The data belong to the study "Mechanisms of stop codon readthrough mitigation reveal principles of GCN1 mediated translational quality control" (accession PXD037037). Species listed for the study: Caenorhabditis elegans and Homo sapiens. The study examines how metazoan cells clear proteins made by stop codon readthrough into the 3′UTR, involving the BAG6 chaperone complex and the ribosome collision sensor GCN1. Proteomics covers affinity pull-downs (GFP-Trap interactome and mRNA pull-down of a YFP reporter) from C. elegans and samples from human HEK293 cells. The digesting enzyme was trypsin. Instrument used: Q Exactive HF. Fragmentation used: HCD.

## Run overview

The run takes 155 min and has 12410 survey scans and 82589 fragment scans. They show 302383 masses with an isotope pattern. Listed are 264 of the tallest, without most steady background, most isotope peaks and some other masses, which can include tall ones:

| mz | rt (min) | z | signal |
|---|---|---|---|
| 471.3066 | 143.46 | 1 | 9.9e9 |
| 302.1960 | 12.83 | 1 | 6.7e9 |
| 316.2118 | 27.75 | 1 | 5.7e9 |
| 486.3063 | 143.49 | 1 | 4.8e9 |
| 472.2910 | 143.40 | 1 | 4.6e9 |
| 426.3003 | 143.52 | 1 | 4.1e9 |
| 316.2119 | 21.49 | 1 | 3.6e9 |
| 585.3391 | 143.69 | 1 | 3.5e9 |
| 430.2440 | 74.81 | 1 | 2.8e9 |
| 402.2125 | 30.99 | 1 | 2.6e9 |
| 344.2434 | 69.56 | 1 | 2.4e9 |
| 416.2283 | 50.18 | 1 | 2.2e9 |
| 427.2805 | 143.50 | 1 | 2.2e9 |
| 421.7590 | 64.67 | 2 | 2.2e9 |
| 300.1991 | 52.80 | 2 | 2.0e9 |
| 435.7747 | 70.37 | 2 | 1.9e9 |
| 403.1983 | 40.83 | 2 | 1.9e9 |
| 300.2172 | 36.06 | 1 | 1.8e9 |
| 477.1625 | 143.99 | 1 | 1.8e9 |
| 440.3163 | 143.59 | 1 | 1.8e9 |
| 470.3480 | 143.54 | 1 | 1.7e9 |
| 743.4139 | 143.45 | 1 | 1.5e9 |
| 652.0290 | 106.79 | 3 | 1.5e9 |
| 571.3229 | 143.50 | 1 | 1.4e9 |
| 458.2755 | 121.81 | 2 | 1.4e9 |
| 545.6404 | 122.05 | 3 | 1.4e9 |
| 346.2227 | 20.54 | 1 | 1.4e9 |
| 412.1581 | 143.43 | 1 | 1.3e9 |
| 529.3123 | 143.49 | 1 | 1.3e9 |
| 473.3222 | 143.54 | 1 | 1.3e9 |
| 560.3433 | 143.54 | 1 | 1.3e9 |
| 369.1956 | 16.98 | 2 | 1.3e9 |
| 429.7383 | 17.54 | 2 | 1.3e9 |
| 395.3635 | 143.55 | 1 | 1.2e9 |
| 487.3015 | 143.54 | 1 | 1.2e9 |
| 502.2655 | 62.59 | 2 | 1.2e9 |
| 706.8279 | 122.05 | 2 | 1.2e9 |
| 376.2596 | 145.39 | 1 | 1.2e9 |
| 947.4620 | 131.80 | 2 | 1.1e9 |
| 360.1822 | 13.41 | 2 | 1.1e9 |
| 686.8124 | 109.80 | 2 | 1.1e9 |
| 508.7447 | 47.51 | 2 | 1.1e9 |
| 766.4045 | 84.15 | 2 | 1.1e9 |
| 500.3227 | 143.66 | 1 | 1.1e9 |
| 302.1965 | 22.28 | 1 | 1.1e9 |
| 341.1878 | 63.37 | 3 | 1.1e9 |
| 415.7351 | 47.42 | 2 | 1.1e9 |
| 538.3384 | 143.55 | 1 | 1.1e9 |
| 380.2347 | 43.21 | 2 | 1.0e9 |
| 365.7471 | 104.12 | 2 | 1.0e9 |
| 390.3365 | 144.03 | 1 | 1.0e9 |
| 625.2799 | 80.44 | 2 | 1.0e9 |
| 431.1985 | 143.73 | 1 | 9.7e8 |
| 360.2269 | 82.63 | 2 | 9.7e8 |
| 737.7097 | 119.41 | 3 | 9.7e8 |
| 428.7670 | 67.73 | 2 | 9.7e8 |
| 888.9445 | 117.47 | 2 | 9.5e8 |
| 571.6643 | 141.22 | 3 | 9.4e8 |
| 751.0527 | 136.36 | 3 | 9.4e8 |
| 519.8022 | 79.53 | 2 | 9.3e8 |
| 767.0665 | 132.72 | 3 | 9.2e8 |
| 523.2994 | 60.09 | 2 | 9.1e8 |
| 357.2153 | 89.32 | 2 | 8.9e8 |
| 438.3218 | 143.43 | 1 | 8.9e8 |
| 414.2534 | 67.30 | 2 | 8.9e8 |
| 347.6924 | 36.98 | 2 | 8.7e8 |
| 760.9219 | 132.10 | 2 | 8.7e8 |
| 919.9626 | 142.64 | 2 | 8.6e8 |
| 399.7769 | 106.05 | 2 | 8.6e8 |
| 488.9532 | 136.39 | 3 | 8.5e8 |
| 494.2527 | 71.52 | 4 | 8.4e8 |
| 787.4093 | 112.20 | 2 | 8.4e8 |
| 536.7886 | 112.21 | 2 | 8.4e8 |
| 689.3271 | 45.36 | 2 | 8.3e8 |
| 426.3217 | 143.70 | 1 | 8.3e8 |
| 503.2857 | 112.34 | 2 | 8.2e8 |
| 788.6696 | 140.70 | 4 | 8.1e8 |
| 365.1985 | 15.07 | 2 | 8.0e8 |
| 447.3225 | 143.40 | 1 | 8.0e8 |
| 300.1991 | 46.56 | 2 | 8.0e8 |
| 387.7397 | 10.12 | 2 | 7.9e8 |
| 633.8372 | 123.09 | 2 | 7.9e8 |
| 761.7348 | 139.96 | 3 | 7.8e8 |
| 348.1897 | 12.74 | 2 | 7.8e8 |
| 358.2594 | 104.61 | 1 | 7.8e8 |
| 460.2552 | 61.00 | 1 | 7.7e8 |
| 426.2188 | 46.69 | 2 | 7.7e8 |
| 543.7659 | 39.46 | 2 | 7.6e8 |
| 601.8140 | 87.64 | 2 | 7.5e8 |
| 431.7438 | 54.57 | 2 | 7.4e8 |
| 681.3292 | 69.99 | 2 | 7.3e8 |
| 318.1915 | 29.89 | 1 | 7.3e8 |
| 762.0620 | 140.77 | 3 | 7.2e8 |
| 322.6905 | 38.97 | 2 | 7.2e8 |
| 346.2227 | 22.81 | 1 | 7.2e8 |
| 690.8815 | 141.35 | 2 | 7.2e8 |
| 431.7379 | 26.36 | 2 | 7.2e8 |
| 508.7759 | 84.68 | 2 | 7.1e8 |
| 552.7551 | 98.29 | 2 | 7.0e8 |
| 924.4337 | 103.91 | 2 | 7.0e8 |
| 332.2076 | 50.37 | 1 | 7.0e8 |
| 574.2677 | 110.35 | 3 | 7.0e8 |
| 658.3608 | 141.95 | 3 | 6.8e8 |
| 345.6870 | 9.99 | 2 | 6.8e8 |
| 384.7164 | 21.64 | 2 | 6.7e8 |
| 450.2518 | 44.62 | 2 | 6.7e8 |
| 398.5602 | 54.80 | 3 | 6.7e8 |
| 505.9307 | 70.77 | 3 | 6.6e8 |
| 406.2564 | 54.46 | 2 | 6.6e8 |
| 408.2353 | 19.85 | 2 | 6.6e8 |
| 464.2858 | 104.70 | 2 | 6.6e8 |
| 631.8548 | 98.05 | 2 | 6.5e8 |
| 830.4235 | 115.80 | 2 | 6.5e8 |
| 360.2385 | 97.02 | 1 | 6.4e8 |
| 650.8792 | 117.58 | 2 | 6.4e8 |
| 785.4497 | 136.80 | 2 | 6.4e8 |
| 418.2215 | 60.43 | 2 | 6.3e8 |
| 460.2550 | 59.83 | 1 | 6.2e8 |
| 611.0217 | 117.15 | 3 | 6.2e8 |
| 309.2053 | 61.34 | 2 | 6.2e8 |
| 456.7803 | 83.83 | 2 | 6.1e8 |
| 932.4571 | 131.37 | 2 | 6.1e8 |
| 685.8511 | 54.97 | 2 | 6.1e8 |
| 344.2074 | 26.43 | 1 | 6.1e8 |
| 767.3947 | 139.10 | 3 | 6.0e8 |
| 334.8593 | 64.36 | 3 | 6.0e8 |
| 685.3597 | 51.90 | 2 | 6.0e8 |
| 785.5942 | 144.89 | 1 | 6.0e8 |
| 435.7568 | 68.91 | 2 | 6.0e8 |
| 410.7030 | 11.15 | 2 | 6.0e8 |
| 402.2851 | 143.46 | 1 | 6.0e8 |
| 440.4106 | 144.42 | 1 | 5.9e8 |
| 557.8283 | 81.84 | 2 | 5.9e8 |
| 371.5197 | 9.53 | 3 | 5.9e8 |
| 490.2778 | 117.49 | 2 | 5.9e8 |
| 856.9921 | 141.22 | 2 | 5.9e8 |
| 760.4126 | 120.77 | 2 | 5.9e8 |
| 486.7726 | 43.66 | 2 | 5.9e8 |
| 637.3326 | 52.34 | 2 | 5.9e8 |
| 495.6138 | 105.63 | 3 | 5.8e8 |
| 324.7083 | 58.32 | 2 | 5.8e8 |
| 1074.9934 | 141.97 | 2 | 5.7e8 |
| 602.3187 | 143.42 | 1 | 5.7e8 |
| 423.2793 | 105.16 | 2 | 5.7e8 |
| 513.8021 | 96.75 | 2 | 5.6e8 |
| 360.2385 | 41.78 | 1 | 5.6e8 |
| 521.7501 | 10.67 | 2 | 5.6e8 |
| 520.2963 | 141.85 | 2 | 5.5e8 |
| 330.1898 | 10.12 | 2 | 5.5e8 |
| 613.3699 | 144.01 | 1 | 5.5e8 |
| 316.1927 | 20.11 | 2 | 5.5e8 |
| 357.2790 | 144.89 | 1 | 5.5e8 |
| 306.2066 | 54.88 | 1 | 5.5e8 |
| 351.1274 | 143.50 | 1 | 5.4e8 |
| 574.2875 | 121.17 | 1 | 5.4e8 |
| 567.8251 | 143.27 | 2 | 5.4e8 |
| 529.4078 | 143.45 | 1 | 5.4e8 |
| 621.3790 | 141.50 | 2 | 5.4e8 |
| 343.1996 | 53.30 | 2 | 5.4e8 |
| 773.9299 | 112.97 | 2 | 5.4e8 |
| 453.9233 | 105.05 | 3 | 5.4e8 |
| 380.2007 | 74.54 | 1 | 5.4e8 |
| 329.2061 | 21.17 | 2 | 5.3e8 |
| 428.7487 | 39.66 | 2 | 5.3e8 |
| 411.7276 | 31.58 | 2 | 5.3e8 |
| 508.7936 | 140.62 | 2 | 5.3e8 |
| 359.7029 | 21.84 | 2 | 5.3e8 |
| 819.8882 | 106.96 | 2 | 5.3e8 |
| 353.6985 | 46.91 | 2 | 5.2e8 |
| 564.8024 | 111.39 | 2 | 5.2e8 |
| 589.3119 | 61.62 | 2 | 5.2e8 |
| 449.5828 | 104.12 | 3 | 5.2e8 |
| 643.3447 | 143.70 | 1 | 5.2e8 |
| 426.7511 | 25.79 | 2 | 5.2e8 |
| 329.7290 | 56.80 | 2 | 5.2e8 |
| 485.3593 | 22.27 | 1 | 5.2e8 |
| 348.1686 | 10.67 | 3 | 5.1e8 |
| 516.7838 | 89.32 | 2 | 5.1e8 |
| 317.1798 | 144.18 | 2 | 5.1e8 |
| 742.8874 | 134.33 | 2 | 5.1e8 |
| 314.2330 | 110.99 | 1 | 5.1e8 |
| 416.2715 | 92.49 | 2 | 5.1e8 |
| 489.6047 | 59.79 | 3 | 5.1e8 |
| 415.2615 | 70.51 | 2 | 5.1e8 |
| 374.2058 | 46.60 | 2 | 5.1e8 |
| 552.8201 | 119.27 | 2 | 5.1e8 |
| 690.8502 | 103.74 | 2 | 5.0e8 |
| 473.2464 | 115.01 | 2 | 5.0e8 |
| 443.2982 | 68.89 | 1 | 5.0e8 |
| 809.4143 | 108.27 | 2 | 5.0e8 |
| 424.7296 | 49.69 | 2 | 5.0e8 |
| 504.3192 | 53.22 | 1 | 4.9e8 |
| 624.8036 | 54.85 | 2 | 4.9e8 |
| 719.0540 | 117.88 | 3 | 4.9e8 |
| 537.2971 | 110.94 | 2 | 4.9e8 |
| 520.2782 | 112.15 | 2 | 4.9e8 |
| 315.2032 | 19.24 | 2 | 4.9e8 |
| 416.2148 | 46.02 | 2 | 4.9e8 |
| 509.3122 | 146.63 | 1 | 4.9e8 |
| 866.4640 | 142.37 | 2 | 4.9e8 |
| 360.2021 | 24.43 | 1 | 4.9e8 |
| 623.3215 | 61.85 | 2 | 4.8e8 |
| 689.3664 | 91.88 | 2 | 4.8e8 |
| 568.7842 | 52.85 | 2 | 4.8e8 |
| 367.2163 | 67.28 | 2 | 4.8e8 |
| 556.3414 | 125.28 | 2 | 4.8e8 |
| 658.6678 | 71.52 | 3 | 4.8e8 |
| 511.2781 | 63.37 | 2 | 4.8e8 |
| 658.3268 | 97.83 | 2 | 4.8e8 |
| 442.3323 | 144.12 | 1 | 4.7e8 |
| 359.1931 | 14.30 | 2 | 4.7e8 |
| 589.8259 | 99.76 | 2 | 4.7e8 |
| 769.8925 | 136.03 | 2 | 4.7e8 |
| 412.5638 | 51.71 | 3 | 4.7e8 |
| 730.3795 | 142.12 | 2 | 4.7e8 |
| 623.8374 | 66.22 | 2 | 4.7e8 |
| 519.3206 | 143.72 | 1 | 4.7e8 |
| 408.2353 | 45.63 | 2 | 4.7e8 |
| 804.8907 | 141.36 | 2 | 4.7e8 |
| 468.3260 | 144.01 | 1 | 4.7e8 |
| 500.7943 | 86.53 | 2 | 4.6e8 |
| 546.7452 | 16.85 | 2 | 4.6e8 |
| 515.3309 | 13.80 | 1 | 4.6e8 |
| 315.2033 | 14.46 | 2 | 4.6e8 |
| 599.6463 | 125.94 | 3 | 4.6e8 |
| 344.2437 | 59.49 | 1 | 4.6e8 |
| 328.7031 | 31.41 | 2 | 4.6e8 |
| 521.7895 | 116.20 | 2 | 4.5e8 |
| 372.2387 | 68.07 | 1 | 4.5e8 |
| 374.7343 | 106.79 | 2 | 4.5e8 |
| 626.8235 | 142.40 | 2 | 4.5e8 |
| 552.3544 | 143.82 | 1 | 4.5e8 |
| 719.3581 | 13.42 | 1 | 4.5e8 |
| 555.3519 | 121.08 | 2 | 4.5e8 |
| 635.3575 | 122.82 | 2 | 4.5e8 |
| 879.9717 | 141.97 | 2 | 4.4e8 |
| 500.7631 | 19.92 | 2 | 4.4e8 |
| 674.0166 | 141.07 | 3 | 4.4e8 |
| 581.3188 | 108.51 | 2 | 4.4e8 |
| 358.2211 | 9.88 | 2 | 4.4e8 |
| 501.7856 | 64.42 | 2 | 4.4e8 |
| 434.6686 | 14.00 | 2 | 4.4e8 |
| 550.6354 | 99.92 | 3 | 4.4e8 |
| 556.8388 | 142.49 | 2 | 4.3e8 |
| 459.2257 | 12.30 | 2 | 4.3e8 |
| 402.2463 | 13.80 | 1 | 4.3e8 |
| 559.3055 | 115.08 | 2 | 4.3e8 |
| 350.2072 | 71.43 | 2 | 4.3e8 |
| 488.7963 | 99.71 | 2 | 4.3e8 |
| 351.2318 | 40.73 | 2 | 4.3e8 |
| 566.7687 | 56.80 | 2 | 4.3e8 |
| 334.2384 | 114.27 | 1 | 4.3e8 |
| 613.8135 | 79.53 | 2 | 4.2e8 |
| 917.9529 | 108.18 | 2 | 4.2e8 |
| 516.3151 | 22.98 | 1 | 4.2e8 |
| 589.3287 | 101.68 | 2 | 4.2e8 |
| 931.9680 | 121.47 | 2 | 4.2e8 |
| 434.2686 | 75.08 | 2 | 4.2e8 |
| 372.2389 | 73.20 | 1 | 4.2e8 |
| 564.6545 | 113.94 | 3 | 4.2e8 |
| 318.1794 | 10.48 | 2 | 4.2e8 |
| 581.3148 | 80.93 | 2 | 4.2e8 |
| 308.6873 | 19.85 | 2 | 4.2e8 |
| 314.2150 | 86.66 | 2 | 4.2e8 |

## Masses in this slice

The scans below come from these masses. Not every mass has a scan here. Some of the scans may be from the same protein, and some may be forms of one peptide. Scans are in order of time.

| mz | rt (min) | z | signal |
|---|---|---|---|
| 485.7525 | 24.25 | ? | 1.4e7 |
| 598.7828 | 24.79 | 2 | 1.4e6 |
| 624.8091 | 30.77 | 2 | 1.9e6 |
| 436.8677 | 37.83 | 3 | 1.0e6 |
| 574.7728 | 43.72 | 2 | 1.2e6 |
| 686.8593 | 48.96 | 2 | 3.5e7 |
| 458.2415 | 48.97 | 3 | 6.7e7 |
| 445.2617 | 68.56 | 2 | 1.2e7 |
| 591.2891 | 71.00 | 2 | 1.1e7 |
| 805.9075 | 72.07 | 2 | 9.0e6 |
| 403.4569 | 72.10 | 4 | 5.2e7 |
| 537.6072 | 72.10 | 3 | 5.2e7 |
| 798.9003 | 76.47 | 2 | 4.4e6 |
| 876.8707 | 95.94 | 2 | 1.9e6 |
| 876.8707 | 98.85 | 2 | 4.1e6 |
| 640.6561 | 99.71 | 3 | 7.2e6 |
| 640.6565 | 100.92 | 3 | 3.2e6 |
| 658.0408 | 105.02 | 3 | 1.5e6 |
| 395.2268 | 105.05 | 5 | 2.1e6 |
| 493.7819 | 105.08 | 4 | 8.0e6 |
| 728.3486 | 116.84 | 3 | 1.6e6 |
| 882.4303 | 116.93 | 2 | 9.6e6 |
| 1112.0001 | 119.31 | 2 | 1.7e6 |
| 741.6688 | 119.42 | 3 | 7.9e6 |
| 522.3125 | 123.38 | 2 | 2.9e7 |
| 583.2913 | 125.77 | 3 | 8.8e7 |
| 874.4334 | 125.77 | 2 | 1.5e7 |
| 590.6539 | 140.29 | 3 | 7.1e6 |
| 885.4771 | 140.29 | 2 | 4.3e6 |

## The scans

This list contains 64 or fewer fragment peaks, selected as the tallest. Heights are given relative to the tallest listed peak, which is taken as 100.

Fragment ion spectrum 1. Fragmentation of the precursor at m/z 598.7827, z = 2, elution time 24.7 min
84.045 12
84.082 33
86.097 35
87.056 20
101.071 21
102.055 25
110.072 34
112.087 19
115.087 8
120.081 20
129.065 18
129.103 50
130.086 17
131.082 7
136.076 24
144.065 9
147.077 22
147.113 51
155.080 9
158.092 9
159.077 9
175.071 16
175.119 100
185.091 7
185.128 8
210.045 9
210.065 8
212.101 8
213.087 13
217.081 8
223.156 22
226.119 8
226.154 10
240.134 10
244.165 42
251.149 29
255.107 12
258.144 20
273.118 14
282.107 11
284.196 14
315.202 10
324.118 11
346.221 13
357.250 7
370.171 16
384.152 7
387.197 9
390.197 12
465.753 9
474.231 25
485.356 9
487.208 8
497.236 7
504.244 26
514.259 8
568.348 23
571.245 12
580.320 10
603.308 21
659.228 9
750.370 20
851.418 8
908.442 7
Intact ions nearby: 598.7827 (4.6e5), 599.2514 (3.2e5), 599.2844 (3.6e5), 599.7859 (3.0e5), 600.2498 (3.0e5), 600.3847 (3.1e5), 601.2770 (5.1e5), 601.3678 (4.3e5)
Peak labels:
y1	147.113
y3	390.197
y4	504.244
y5	603.308
y6	750.370
y7	851.418
y8	908.442
b2	175.071
y1-H2O	129.103
y1-NH3	130.086
y2-H2O	258.144
y4-NH3	487.208
a2	147.077
int. NGT-H2O	255.107
int. NGT	273.118
imm E-H2O	84.045
imm K-NH3	84.082
imm N	87.056
imm E	102.055
imm F	120.081
Shortlist:
1. SSNGTFVNNEK (very strong)

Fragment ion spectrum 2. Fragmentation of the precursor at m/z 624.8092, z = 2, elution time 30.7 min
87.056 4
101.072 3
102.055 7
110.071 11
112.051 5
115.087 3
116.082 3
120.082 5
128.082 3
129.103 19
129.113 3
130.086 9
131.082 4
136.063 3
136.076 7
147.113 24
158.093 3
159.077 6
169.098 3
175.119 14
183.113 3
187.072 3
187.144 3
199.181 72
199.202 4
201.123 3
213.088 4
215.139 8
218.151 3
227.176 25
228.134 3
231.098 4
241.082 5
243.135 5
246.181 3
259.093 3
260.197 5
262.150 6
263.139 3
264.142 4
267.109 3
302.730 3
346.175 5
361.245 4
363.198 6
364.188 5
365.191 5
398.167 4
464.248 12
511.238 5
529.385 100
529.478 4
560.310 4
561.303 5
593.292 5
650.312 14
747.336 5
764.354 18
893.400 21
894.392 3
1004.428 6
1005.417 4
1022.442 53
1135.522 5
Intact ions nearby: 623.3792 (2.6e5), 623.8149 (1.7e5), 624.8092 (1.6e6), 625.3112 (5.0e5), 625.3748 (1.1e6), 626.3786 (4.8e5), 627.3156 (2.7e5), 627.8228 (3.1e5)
Peak labels:
y1	175.119
y2	262.150
y3	363.198
y4	464.248
y5	593.292
y6	650.312
y7	764.354
y8	893.400
y9	1022.442
y10	1135.522
b2	227.176
y1-NH3	158.093
y3-NH3	346.175
y7-NH3	747.336
y9-H2O	1004.428
y9-NH3	1005.417
a2	199.181
int. GE-CO	159.077
int. GE	187.072
int. ET-H2O	213.088
int. IE-CO	215.139
int. ET	231.098
int. EE-H2O	241.082
int. IE	243.135
int. EE	259.093
imm N	87.056
imm E	102.055
imm R	129.113
Shortlist:
1. LIEENGETTSR (very strong)

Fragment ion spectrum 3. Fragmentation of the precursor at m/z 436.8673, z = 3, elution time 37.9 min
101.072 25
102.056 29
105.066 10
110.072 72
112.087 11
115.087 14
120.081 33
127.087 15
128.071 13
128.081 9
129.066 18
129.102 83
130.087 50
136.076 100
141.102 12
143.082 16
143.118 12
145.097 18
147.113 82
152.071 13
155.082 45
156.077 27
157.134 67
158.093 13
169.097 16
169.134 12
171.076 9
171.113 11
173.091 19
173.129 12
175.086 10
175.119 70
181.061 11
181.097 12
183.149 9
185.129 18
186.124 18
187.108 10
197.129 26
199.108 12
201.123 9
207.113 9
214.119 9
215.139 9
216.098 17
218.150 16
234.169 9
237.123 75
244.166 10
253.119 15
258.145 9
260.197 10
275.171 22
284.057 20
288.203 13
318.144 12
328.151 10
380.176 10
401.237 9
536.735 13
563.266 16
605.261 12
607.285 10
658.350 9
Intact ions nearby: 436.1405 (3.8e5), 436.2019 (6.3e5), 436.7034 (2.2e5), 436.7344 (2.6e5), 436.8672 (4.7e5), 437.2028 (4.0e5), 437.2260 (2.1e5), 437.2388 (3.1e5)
Peak labels: nothing assigned
Shortlist: unidentified

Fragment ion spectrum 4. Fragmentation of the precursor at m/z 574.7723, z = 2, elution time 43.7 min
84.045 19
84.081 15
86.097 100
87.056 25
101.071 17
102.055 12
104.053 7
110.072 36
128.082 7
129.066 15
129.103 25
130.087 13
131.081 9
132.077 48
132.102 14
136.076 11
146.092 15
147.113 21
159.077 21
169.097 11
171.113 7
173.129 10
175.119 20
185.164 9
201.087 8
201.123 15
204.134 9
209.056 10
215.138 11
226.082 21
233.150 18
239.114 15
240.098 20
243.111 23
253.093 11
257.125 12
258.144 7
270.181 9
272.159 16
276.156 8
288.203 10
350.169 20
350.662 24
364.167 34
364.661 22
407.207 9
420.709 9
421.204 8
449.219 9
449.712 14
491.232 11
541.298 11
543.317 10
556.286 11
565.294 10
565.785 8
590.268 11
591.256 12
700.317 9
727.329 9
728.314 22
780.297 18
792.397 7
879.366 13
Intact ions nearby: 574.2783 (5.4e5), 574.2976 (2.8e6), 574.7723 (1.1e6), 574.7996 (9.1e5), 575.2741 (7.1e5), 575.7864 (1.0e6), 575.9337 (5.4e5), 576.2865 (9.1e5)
Peak labels:
y1	175.119
y6	780.297
y7	879.366
b3	270.181
a2	129.103
imm E-H2O	84.045
imm L/I	86.097
imm N	87.056
imm E	102.055
Shortlist:
1. VGIVN[Deamidated]ESNC[Carbamidomethyl]R (very weak)
2. QQPDDSSMLK (very weak)

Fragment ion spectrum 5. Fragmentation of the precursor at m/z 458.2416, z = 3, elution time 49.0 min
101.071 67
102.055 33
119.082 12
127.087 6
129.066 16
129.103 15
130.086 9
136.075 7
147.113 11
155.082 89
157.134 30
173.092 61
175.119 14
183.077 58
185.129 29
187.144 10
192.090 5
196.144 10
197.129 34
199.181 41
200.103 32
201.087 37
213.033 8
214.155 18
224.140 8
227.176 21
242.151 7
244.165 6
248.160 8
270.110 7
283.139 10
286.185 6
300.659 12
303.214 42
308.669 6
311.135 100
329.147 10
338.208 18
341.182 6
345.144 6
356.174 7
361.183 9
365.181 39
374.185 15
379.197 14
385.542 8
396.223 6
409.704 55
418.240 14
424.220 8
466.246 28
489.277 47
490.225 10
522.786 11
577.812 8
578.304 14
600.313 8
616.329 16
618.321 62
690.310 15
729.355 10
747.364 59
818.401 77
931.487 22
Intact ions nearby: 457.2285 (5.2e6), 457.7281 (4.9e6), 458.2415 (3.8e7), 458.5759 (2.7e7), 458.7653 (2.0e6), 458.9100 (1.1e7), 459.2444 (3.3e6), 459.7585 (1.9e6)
Peak labels:
y1	147.113
y2	303.214
y3	418.240
y4	489.277
y5	618.321
y6	747.364
y6^2	374.185
y7	818.401
y7^2	409.704
y8	931.487
y8^2	466.246
y9^2	522.786
b2	201.087
b3	329.147
y1-H2O	129.103
y1-NH3	130.086
y2-NH3	286.185
y5-H2O	600.313
y5-H2O^2	300.659
y6-H2O	729.355
y6-H2O^2	365.181
y10-H2O^2	577.812
y10-NH3^2	578.304
b2-H2O	183.077
b3-H2O	311.135
b4-H2O	424.220
a1	102.055
a2	173.092
int. LA-CO	157.134
int. LA	185.129
int. LL-CO	199.181
int. AQ	200.103
int. QL-CO	214.155
int. LL	227.176
int. QL	242.151
imm Q	101.071
Shortlist:
1. EAQLLAEEADRK (very strong)

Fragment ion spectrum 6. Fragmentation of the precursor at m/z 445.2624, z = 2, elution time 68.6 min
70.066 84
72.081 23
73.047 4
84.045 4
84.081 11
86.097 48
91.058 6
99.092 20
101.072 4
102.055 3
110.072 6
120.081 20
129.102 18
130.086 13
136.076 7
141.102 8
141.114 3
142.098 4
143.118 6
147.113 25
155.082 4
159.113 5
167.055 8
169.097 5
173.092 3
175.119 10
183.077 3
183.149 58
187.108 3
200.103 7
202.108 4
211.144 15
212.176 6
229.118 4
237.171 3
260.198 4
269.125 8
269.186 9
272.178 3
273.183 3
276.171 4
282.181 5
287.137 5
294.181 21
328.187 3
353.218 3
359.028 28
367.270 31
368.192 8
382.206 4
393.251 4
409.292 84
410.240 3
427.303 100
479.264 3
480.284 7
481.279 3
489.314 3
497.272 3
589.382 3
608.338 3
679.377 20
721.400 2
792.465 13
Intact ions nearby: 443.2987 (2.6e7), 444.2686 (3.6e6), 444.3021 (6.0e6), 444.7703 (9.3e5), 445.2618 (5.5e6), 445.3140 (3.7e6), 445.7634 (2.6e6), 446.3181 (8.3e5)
Peak labels:
y1	147.113
y2	294.181
y3	393.251
y4	480.284
y5	608.338
y6	679.377
y7	792.465
b2	211.144
b3	282.181
b4	410.240
b5	497.272
y1-H2O	129.102
y1-NH3	130.086
y2-H2O	276.171
b5-H2O	479.264
a2	183.149
int. SV-CO	159.113
int. SV-H2O	169.097
int. SV	187.108
int. AQ	200.103
int. AQS-H2O	269.125
int. AQS	287.137
imm P	70.066
imm V	72.081
imm Q-NH3	84.045
imm K-NH3	84.081
imm L/I	86.097
imm Q	101.072
imm F	120.081
Shortlist:
1. PLAQSVFK (very strong)

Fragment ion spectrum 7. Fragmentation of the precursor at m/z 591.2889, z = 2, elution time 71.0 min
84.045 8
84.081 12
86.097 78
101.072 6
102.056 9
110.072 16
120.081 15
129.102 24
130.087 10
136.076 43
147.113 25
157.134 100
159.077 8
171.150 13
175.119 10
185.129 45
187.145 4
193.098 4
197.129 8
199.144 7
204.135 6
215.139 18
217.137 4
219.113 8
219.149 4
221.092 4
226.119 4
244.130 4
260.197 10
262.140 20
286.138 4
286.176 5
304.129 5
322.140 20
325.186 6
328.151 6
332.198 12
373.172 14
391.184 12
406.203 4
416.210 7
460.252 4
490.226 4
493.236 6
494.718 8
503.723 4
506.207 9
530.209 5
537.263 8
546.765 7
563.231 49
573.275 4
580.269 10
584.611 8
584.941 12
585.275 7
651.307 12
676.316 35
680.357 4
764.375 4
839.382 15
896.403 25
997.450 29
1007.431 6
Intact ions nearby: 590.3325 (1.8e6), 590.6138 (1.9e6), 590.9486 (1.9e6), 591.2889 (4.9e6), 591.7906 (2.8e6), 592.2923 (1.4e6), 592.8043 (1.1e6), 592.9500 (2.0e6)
Peak labels:
y1	147.113
y2	262.140
y3	391.184
y4	506.207
y5	563.231
y6	676.316
y7	839.382
y8	896.403
y9	997.450
b2	185.129
b3	286.176
y1-H2O	129.102
y1-NH3	130.087
y2-H2O	244.130
y3-H2O	373.172
y9-H2O^2	490.226
y10-H2O^2	546.765
b4-H2O	325.186
a2	157.134
int. TG	159.077
int. LT-CO	187.145
int. GY-CO	193.098
int. LT-H2O	197.129
int. LT	215.139
int. GY	221.092
int. LGD	286.138
int. TGY-H2O	304.129
int. TGY	322.140
imm E-H2O	84.045
imm K-NH3	84.081
imm L/I	86.097
imm E	102.056
imm Y	136.076
Shortlist:
1. ALTGYLGDEDK (very strong)

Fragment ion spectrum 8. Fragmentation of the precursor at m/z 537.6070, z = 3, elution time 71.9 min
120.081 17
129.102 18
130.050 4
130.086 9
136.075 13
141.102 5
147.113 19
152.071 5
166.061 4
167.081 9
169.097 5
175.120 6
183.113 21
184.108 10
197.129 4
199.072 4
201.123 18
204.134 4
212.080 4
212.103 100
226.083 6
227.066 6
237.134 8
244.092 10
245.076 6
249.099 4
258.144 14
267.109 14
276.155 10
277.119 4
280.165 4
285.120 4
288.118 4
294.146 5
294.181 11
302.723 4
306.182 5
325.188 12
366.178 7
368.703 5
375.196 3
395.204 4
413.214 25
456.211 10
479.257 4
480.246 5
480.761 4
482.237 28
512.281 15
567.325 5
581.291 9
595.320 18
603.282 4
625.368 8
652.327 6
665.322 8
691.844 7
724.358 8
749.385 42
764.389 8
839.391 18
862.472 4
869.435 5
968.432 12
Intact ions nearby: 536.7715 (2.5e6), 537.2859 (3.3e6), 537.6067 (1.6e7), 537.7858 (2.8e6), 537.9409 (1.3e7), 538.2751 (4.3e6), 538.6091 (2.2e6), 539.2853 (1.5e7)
Peak labels:
y1	147.113
y2	276.155
y3	413.214
y4	512.281
y5	625.368
y7	869.435
y11^2	691.844
y1-H2O	129.102
y1-NH3	130.086
y2-H2O	258.144
y3-H2O	395.204
y6-H2O^2	368.703
b4-H2O	482.237
b5-H2O	595.320
b6-H2O	724.358
b7-H2O	839.391
b8-H2O	968.432
a2	201.123
int. VHE	366.178
Shortlist:
1. EVDRLEDELVHEK (very strong)

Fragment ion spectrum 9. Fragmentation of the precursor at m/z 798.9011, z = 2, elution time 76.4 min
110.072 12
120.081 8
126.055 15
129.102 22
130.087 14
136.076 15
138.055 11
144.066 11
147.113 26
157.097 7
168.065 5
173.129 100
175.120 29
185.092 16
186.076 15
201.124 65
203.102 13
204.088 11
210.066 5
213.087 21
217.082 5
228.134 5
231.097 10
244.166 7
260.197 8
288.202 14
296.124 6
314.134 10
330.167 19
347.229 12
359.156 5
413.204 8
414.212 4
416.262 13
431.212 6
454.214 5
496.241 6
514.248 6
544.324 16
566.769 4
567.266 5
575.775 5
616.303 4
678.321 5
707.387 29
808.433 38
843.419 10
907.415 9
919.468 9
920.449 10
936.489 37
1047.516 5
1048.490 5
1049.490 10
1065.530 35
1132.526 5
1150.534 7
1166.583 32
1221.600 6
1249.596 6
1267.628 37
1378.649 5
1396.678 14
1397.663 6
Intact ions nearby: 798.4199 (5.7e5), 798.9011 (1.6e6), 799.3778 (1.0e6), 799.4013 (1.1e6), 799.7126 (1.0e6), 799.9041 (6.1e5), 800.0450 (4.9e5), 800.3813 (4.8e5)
Peak labels:
y1	175.120
y2	288.202
y3	416.262
y4	544.324
y5	707.387
y6	808.433
y7	936.489
y8	1065.530
y9	1166.583
y10	1267.628
y11	1396.678
b2	201.124
b3	330.167
b4	431.212
y7-NH3	919.468
y8-H2O	1047.516
y8-NH3	1048.490
y11-H2O	1378.649
b4-H2O	413.204
b5-H2O	514.248
a2	173.129
int. TT-H2O	185.092
int. TT	203.102
int. ET-H2O	213.087
int. ET	231.097
int. TEQ	359.156
imm Y	136.076
Shortlist:
1. SLETTEQTYQQLR (very strong)

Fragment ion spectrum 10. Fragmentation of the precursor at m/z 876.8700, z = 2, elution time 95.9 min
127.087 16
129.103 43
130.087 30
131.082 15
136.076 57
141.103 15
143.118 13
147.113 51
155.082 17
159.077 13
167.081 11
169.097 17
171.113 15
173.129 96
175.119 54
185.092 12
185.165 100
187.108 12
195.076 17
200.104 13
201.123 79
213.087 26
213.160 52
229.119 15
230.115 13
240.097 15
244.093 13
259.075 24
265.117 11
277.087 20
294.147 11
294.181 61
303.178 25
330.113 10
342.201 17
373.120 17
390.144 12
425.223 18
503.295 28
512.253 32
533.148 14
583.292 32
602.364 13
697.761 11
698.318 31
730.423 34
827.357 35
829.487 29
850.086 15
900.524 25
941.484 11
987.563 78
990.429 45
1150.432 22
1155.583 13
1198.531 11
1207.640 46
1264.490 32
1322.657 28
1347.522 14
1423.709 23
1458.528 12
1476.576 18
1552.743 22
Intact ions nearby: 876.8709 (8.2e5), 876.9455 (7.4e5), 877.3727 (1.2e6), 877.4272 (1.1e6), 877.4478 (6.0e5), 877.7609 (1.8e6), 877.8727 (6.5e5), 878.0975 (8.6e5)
Peak labels:
y1	147.113
y2	294.181
y3	425.223
y4	512.253
y5	583.292
y6	698.318
y7	827.357
y8	990.429
y10	1264.490
b2	213.160
b3	342.201
y1-H2O	129.103
y1-NH3	130.087
y11-NH3^2	697.761
y12-CH4SO	1476.576
a2	185.165
imm Y	136.076
Shortlist:
1. LVEM[Oxidation]NC[Carbamidomethyl]YEDASMFK (very strong)

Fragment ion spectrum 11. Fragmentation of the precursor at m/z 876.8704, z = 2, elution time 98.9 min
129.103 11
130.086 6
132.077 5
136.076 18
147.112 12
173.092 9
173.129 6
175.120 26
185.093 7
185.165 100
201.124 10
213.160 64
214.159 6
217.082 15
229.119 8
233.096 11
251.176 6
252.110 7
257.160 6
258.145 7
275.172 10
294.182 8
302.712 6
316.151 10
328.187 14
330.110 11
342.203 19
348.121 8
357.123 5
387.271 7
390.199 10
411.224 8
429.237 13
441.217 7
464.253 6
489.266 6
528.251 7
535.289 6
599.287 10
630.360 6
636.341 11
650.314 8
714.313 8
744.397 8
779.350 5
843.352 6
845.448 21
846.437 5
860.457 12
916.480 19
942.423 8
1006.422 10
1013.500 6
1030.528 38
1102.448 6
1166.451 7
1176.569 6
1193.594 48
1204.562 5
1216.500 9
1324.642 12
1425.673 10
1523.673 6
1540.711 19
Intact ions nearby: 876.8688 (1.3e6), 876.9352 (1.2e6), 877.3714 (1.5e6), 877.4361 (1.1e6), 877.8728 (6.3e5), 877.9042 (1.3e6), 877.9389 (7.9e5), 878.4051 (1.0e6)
The same precursor as scan 10, but 3 min later. A modification may sit on another residue here, which would move the fragments between the two sites. Recurring here: scan 10's b2, b3, y1 and y2.
Peak labels:
y1	147.112
y2	294.182
y3	441.217
y4	528.251
y5	599.287
y6	714.313
y7	843.352
y8	1006.422
y9	1166.451
b2	213.160
b3	342.203
y1-H2O	129.103
y1-NH3	130.086
y4-CH4SO	464.253
y5-CH4SO	535.289
y6-CH4SO	650.314
y8-CH4SO	942.423
y9-CH4SO	1102.448
y10-CH4SO	1216.500
a2	185.165
imm Y	136.076
Shortlist:
1. LVEMNC[Carbamidomethyl]YEDASM[Oxidation]FK (very strong)
Likely also present: IVDTMYNATNNELVR, 2+, precursor 876.94. Ions: y1 175.120, b3 328.187, y3 387.271, b4 429.237, y5 630.360, y6 744.397, y7 845.448, y8 916.480, y9 1030.528, y10 1193.594, y12 1425.673, y13 1540.711

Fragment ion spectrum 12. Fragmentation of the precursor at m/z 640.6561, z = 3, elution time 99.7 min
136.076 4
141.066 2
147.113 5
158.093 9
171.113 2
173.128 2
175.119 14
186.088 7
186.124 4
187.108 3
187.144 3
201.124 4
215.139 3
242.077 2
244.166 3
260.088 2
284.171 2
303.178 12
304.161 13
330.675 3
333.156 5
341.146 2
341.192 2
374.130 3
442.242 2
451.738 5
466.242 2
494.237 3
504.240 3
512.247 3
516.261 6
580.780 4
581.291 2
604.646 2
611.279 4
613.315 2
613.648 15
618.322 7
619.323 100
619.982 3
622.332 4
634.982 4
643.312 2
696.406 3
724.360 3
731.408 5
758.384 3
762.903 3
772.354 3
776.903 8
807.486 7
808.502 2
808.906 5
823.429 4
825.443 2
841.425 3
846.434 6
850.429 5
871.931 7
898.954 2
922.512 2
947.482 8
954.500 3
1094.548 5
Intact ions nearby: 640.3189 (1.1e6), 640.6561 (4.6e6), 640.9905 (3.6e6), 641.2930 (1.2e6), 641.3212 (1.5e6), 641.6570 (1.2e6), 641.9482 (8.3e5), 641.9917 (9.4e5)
Peak labels:
y1	175.119
y2	304.161
y4	504.240
y5^2	330.675
y7^2	451.738
y8^2	516.261
y9^2	580.780
y12^2	758.384
b13^2	808.906
y1-NH3	158.093
y5-NH3	643.312
y6-NH3	772.354
b3-CH4SO	341.192
b6-CH4SO	696.406
b7-CH4SO	825.443
prec-CH4SO^3	619.323
prec-NH3^3	634.982
Shortlist:
1. RM[Oxidation]TLLEEELERAEER (very strong)

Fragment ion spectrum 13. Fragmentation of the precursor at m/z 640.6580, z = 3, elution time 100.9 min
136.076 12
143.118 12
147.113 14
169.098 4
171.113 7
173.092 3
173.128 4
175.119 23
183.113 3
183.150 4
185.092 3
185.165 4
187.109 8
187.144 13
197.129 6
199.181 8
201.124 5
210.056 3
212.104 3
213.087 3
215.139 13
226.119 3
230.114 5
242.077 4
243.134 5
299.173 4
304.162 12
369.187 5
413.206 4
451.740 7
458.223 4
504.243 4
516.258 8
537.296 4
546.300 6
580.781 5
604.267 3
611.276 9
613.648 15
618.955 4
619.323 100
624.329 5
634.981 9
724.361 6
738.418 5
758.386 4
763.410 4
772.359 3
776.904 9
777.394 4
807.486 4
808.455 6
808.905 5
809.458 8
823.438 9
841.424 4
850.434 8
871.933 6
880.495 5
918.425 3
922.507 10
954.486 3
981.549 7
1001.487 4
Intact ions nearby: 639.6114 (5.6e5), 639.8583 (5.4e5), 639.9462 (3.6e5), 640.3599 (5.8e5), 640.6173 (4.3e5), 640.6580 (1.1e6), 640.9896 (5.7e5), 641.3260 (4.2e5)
The same precursor as scan 12. The peaks in common include scan 12's b13^2, y1, y2, y4, y7^2, y8^2, y9^2 and y12^2.
Peak labels:
y1	175.119
y2	304.162
y4	504.243
y7^2	451.740
y8^2	516.258
y9^2	580.781
y12^2	758.386
b13^2	808.905
y6-NH3	772.359
b8-CH4SO	954.486
prec-CH4SO^3	619.323
prec-NH3^3	634.981
Shortlist:
1. RM[Oxidation]TLLEEELERAEER (very strong)

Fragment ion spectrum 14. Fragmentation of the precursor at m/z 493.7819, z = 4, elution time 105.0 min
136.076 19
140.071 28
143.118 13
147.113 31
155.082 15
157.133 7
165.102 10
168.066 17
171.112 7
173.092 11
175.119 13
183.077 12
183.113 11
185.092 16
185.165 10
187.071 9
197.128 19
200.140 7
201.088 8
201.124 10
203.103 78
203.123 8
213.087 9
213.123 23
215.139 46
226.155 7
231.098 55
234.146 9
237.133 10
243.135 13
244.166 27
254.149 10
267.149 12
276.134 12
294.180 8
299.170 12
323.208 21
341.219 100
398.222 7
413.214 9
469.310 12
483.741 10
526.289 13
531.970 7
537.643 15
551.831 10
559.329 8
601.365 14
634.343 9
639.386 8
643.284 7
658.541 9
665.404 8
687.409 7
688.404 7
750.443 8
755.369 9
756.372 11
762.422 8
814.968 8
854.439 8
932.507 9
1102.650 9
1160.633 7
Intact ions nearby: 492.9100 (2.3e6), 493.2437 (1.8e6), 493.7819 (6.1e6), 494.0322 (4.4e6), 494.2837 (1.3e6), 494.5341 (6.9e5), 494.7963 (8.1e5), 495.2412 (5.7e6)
Peak labels:
y1	147.113
y2	244.166
y3	341.219
y3^2	171.112
y4	469.310
y9	1102.650
y9^2	551.831
y10^2	601.365
y13^2	750.443
y14^2	814.968
b2	231.098
b11^2	634.343
y2-H2O	226.155
y3-H2O	323.208
b2-H2O	213.087
a2	203.103
int. EG	187.071
int. EI-CO	215.139
int. VH	237.133
int. EI	243.135
int. GLQ	299.170
int. HFL	398.222
Shortlist:
1. TEIEGLQVHFLHVKPPK (very strong)

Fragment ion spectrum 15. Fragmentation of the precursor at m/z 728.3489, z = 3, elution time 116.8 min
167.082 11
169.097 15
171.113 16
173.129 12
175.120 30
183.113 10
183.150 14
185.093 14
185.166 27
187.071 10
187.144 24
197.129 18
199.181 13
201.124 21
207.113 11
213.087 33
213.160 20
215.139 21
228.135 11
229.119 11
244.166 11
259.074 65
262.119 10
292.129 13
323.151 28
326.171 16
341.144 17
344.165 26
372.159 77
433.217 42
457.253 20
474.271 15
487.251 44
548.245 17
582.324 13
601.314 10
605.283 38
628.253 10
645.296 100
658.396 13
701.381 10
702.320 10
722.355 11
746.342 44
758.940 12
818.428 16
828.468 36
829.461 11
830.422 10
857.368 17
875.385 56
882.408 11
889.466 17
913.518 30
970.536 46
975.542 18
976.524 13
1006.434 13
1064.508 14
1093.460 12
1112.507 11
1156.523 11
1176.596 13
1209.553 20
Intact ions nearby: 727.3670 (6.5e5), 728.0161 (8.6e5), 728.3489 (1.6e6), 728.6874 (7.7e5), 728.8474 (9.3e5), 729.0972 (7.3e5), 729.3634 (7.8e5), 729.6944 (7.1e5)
Peak labels:
y1	175.120
y4	433.217
y5	548.245
y6	645.296
y6^2	323.151
y7	746.342
y8	875.385
y9	1006.434
y10	1093.460
b5	582.324
b7	828.468
b8	975.542
b10	1176.596
y8-H2O	857.368
int. PDQ	341.144
Shortlist:
1. KPDQIFVFNSMETPDNSGR selected as M+1 (very strong)

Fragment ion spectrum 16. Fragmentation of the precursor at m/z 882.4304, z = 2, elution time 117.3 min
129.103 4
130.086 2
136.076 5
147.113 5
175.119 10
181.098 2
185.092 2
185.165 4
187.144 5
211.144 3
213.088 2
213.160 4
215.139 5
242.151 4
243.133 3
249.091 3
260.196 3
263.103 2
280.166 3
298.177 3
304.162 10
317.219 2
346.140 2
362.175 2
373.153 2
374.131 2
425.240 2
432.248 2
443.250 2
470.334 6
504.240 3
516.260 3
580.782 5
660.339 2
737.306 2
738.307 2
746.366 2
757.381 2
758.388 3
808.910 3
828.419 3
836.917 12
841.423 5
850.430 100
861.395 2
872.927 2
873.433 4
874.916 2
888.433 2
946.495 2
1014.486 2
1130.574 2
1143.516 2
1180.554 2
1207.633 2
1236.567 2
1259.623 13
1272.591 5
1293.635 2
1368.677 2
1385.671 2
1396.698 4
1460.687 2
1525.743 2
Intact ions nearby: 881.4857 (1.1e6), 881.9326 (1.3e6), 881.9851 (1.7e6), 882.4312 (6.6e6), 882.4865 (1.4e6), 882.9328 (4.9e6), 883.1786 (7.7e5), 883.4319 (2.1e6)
Against scan 12, this peptide measures about 156.10 Da lighter. Shared peaks include scan 12's y1, y2, y4, y8^2, y9^2 and y12^2.
Peak labels:
y1	175.119
y2	304.162
y4	504.240
y5	660.339
y8^2	516.260
y9^2	580.782
y12^2	758.388
y13^2	808.910
b2	249.091
b3	362.175
b12	1460.687
y8-NH3	1014.486
b2-CH4SO	185.092
b3-CH4SO	298.177
b12-CH4SO	1396.698
b13-CH4SO	1525.743
prec-CH4SO^2	850.430
Shortlist:
1. M[Oxidation]TLLEEELERAEER (very strong)

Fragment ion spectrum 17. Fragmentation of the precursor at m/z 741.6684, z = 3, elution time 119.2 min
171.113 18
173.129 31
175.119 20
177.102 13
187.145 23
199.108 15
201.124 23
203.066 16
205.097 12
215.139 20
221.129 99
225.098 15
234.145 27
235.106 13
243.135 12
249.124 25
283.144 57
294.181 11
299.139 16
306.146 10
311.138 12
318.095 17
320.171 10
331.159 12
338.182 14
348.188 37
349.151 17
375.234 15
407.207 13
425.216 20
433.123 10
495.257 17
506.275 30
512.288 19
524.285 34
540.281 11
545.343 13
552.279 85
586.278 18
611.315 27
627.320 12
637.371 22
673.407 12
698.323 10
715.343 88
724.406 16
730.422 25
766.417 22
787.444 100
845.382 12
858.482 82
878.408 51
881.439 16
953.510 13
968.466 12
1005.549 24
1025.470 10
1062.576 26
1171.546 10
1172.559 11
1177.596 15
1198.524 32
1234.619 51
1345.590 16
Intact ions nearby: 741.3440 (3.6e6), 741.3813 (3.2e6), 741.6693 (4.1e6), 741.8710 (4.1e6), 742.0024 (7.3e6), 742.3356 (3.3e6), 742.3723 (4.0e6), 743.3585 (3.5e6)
Peak labels:
y2	234.145
y3	348.188
y4	495.257
y5	552.279
y6	715.343
y7	878.408
y8	1025.470
b2	201.124
b3	338.182
b4	425.216
b5	524.285
b6	637.371
b7	766.417
b8	881.439
b9	968.466
b11	1198.524
b12	1345.590
y3-NH3	331.159
y6-NH3	698.323
b3-H2O	320.171
b4-H2O	407.207
b5-H2O	506.275
a2	173.129
int. DSD	318.095
int. FNS	349.151
int. DSDD	433.123
Shortlist:
1. ISHSVLEDSDDFYYGFNSK (very strong)

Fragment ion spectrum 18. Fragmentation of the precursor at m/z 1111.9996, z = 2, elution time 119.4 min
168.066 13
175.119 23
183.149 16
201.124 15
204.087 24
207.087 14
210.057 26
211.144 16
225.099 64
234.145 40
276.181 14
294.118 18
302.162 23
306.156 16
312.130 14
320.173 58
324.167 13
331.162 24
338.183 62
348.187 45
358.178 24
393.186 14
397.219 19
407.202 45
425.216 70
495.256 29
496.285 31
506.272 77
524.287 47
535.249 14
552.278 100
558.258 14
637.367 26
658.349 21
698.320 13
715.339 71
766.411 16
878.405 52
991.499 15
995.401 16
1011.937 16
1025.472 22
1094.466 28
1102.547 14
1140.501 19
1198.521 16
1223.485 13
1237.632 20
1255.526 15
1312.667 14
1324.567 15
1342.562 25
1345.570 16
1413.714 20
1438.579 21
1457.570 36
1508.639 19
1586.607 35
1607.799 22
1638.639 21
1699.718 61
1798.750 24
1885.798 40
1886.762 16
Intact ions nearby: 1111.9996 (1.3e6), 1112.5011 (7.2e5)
The same neutral mass as scan 17, at another charge and at about the same time. The peaks in common include that scan's b11, y2, y3, y4, y5, y6, y7 and y8.
Peak labels:
y2	234.145
y3	348.187
y4	495.256
y5	552.278
y6	715.339
y7	878.405
y8	1025.472
y9	1140.501
y10	1255.526
y11	1342.562
y12	1457.570
y13	1586.607
y14	1699.718
y16	1885.798
y17^2	1011.937
b2	201.124
b3	338.183
b4	425.216
b5	524.287
b6	637.367
b7	766.411
b11	1198.521
b13	1508.639
y3-NH3	331.162
y5-NH3	535.249
y6-NH3	698.320
y11-H2O	1324.567
b3-H2O	320.173
b4-H2O	407.202
b5-H2O	506.272
a4	397.219
a5	496.285
int. SH-H2O	207.087
int. SH	225.099
int. SHS-H2O	294.118
int. HSV-H2O	306.156
int. SHS	312.130
int. HSV	324.167
Shortlist:
1. ISHSVLEDSDDFYYGFNSK (very strong)

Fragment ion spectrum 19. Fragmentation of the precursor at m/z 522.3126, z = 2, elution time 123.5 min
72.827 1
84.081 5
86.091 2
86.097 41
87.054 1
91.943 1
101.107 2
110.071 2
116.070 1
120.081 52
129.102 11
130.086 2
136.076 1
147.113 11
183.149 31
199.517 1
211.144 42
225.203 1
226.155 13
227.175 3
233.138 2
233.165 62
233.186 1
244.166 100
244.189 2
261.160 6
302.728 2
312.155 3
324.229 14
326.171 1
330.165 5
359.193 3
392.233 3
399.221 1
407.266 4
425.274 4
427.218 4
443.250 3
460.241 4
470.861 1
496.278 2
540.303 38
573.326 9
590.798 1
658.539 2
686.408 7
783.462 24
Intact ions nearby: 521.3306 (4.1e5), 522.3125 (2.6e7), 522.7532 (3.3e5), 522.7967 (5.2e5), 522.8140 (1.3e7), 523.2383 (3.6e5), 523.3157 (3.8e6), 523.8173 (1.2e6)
Peak labels:
y1	147.113
y2	244.166
y3	359.193
y4	460.241
y5	573.326
y6	686.408
y7	783.462
y7^2	392.233
b2	261.160
y1-H2O	129.102
y1-NH3	130.086
y2-H2O	226.155
a2	233.165
int. IP-CO	183.149
int. IP	211.144
int. LL	227.175
int. LTD-H2O	312.155
int. IPL	324.229
int. LTD	330.165
int. PLLT	425.274
int. LTDP	427.218
int. LLTD	443.250
int. PLLTD	540.303
imm K-NH3	84.081
imm L/I	86.097
imm K	101.107
imm F	120.081
Shortlist:
1. FIPLLTDPK (very strong)

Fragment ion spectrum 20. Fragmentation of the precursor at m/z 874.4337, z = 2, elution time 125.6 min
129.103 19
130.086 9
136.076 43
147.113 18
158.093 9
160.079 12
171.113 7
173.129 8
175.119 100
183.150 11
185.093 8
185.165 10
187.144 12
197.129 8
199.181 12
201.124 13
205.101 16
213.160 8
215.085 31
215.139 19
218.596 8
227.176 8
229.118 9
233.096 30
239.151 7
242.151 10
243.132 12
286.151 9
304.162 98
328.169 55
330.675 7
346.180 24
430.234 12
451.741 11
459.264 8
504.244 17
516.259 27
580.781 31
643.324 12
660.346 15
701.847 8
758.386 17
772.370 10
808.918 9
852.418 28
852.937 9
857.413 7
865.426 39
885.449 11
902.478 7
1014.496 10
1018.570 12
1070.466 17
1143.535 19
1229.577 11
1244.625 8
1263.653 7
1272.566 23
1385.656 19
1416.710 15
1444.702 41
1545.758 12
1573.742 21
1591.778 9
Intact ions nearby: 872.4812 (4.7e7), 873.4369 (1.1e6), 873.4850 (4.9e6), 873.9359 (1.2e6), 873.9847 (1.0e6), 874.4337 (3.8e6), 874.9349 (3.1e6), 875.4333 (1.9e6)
Relative to scan 16, the neutral mass is about 15.99 Da lighter. Shared peaks include scan 16's y1, y2, y4, y5, y8^2, y9^2, y12^2 and y13^2. Shifted by that mass: scan 16's b2 to 233.096, b3 to 346.180, b12 to 1444.702.
Peak labels:
y1	175.119
y2	304.162
y4	504.244
y5	660.346
y7	902.478
y7^2	451.741
y8^2	516.259
y9^2	580.781
y11^2	701.847
y12^2	758.386
y13^2	808.918
b2	233.096
b3	346.180
b4	459.264
b10	1244.625
b12	1444.702
b13	1573.742
y1-NH3	158.093
y2-H2O	286.151
y7-NH3	885.449
y8-NH3	1014.496
y9-NH3	1143.535
y10-NH3	1272.566
y11-NH3	1385.656
b2-H2O	215.085
b3-H2O	328.169
a2	205.101
a12	1416.710
a13	1545.758
prec-H2O^2	865.426
int. TL-CO	187.144
int. TL-H2O	197.129
int. LL-CO	199.181
int. TL	215.139
int. LL	227.176
int. LE	243.132
Shortlist:
1. MTLLEEELERAEER (very strong)

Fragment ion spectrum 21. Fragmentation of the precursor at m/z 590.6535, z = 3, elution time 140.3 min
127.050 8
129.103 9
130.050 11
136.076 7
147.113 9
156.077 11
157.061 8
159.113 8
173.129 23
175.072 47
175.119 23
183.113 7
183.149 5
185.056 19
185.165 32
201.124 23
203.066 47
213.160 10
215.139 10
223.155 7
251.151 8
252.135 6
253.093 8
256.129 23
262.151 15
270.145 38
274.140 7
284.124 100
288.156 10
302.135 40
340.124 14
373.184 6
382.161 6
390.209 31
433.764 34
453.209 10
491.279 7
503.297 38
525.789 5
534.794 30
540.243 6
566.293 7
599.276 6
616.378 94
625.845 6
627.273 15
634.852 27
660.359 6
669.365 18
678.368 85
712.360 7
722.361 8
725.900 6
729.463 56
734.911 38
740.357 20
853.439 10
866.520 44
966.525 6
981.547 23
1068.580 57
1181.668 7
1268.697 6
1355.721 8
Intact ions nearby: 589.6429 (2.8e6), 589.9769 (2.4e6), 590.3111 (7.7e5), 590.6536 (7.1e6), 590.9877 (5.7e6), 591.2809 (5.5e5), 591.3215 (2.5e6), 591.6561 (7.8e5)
Peak labels:
y1	175.119
y2	262.151
y3	390.209
y4	503.297
y5	616.378
y6	729.463
y7	866.520
y7^2	433.764
y8	981.547
y8^2	491.279
y9	1068.580
y9^2	534.794
y10	1181.668
y11	1268.697
y11^2	634.852
y12	1355.721
y12^2	678.368
y13^2	734.911
b2	203.066
b3	302.135
y3-NH3	373.184
y9-H2O^2	525.789
y11-H2O^2	625.845
y12-H2O^2	669.365
y13-H2O^2	725.900
b2-H2O	185.056
b3-H2O	284.124
a2	175.072
a3	274.140
int. IS-CO	173.129
int. IS-H2O	183.113
int. VI-CO	185.165
int. IS	201.124
int. VI	213.160
int. HI-CO	223.155
int. HI	251.151
int. DH	253.093
int. ISS-H2O	270.145
int. ISS	288.156
int. SDH	340.124
int. ISDH	453.209
Shortlist:
1. DSVISSISDHILIQSR (very strong)

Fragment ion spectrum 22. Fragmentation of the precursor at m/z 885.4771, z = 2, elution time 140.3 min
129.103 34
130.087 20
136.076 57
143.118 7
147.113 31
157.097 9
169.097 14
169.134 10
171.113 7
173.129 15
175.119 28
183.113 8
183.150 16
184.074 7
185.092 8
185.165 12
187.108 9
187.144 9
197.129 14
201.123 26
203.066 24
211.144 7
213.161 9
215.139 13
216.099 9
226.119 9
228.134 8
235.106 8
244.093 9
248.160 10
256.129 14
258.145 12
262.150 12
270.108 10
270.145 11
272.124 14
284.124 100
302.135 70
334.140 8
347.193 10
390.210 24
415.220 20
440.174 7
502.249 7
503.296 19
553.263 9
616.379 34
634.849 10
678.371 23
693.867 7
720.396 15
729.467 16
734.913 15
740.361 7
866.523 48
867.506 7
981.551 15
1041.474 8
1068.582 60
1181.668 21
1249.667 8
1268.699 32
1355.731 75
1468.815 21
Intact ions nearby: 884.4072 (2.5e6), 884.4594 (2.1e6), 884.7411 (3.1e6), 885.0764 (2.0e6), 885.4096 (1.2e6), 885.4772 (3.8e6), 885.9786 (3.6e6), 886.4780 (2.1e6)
Same neutral mass as scan 21, at another charge and at about the same time. Recurring here: that scan's y8, y9, y10, y11, y11^2, y12, y12^2 and y13^2.
Peak labels:
y1	175.119
y2	262.150
y3	390.210
y4	503.296
y5	616.379
y6	729.467
y7	866.523
y8	981.551
y9	1068.582
y10	1181.668
y11	1268.699
y11^2	634.849
y12	1355.731
y12^2	678.371
y13	1468.815
y13^2	734.913
b2	203.066
b3	302.135
b4	415.220
b5	502.249
b3-H2O	284.124
int. SV-H2O	169.097
int. IS-CO	173.129
int. IS-H2O	183.113
int. VI-CO	185.165
int. SV	187.108
int. IS	201.123
int. VI	213.161
int. QS	216.099
Shortlist:
1. DSVISSISDHILIQSR (very strong)

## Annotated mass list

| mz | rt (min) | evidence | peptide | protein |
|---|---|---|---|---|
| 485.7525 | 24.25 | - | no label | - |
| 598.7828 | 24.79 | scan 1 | SSNGTFVNNEK | slmp-1 |
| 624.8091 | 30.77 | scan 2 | LIEENGETTSR | slmp-1 |
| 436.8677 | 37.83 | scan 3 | no label | - |
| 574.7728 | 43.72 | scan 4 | VGIVN[Deamidated]ESNC[Carbamidomethyl]R (only a guess) | eif-1, if the peptide is right |
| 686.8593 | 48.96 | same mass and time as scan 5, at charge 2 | EAQLLAEEADRK | lev-11 |
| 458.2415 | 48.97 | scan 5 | EAQLLAEEADRK | lev-11 |
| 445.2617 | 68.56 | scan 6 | PLAQSVFK | Epoxide hydrolase (Q23068) |
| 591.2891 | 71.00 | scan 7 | ALTGYLGDEDK | S-formylglutathione hydrolase (G5EF86) |
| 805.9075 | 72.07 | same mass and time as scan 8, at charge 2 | EVDRLEDELVHEK | lev-11 |
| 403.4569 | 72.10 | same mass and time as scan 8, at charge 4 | EVDRLEDELVHEK | lev-11 |
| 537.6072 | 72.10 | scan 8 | EVDRLEDELVHEK | lev-11 |
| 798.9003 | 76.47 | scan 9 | SLETTEQTYQQLR | slmp-1 |
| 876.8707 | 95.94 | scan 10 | LVEM[Oxidation]NC[Carbamidomethyl]YEDASMFK | tct-1 |
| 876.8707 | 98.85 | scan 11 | LVEMNC[Carbamidomethyl]YEDASM[Oxidation]FK | tct-1 |
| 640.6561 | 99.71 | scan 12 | RM[Oxidation]TLLEEELERAEER | lev-11 |
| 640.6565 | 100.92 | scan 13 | RM[Oxidation]TLLEEELERAEER | lev-11 |
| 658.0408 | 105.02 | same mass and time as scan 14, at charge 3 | TEIEGLQVHFLHVKPPK | Epoxide hydrolase (Q23068) |
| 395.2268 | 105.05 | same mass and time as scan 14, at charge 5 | TEIEGLQVHFLHVKPPK | Epoxide hydrolase (Q23068) |
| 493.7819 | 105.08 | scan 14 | TEIEGLQVHFLHVKPPK | Epoxide hydrolase (Q23068) |
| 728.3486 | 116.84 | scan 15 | KPDQIFVFNSMETPDNSGR selected as M+1 | fut-3 |
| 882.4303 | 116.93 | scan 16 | M[Oxidation]TLLEEELERAEER | lev-11 |
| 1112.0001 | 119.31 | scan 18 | ISHSVLEDSDDFYYGFNSK | Epoxide hydrolase (Q23068) |
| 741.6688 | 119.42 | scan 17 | ISHSVLEDSDDFYYGFNSK | Epoxide hydrolase (Q23068) |
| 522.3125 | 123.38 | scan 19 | FIPLLTDPK | Epoxide hydrolase (Q23068) |
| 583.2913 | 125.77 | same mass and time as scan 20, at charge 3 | MTLLEEELERAEER | lev-11 |
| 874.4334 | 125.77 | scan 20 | MTLLEEELERAEER | lev-11 |
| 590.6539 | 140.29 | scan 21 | DSVISSISDHILIQSR | DUF19 domain-containing protein (Q22562) |
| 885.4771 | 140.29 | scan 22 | DSVISSISDHILIQSR | DUF19 domain-containing protein (Q22562) |

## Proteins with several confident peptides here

- Scans 1, 2 and 9: 3 peptides of FHA domain-containing protein (slmp-1, U4PEB6). These scans cover residues 75-85, 261-271 and 278-290 of its 578 residues.
- Scans 5, 8, 12, 13, 16 and 20: 4 peptides of Tropomyosin isoforms a/b/d/f (lev-11, Q22866). These scans cover residues 91-105, 150-161 and 252-264 of its 284 residues.
- Scans 6, 14, 17, 18 and 19: 4 peptides of Epoxide hydrolase (CELE_W01A11.1, Q23068). These scans cover residues 73-91, 121-137, 161-169 and 439-446 of its 452 residues.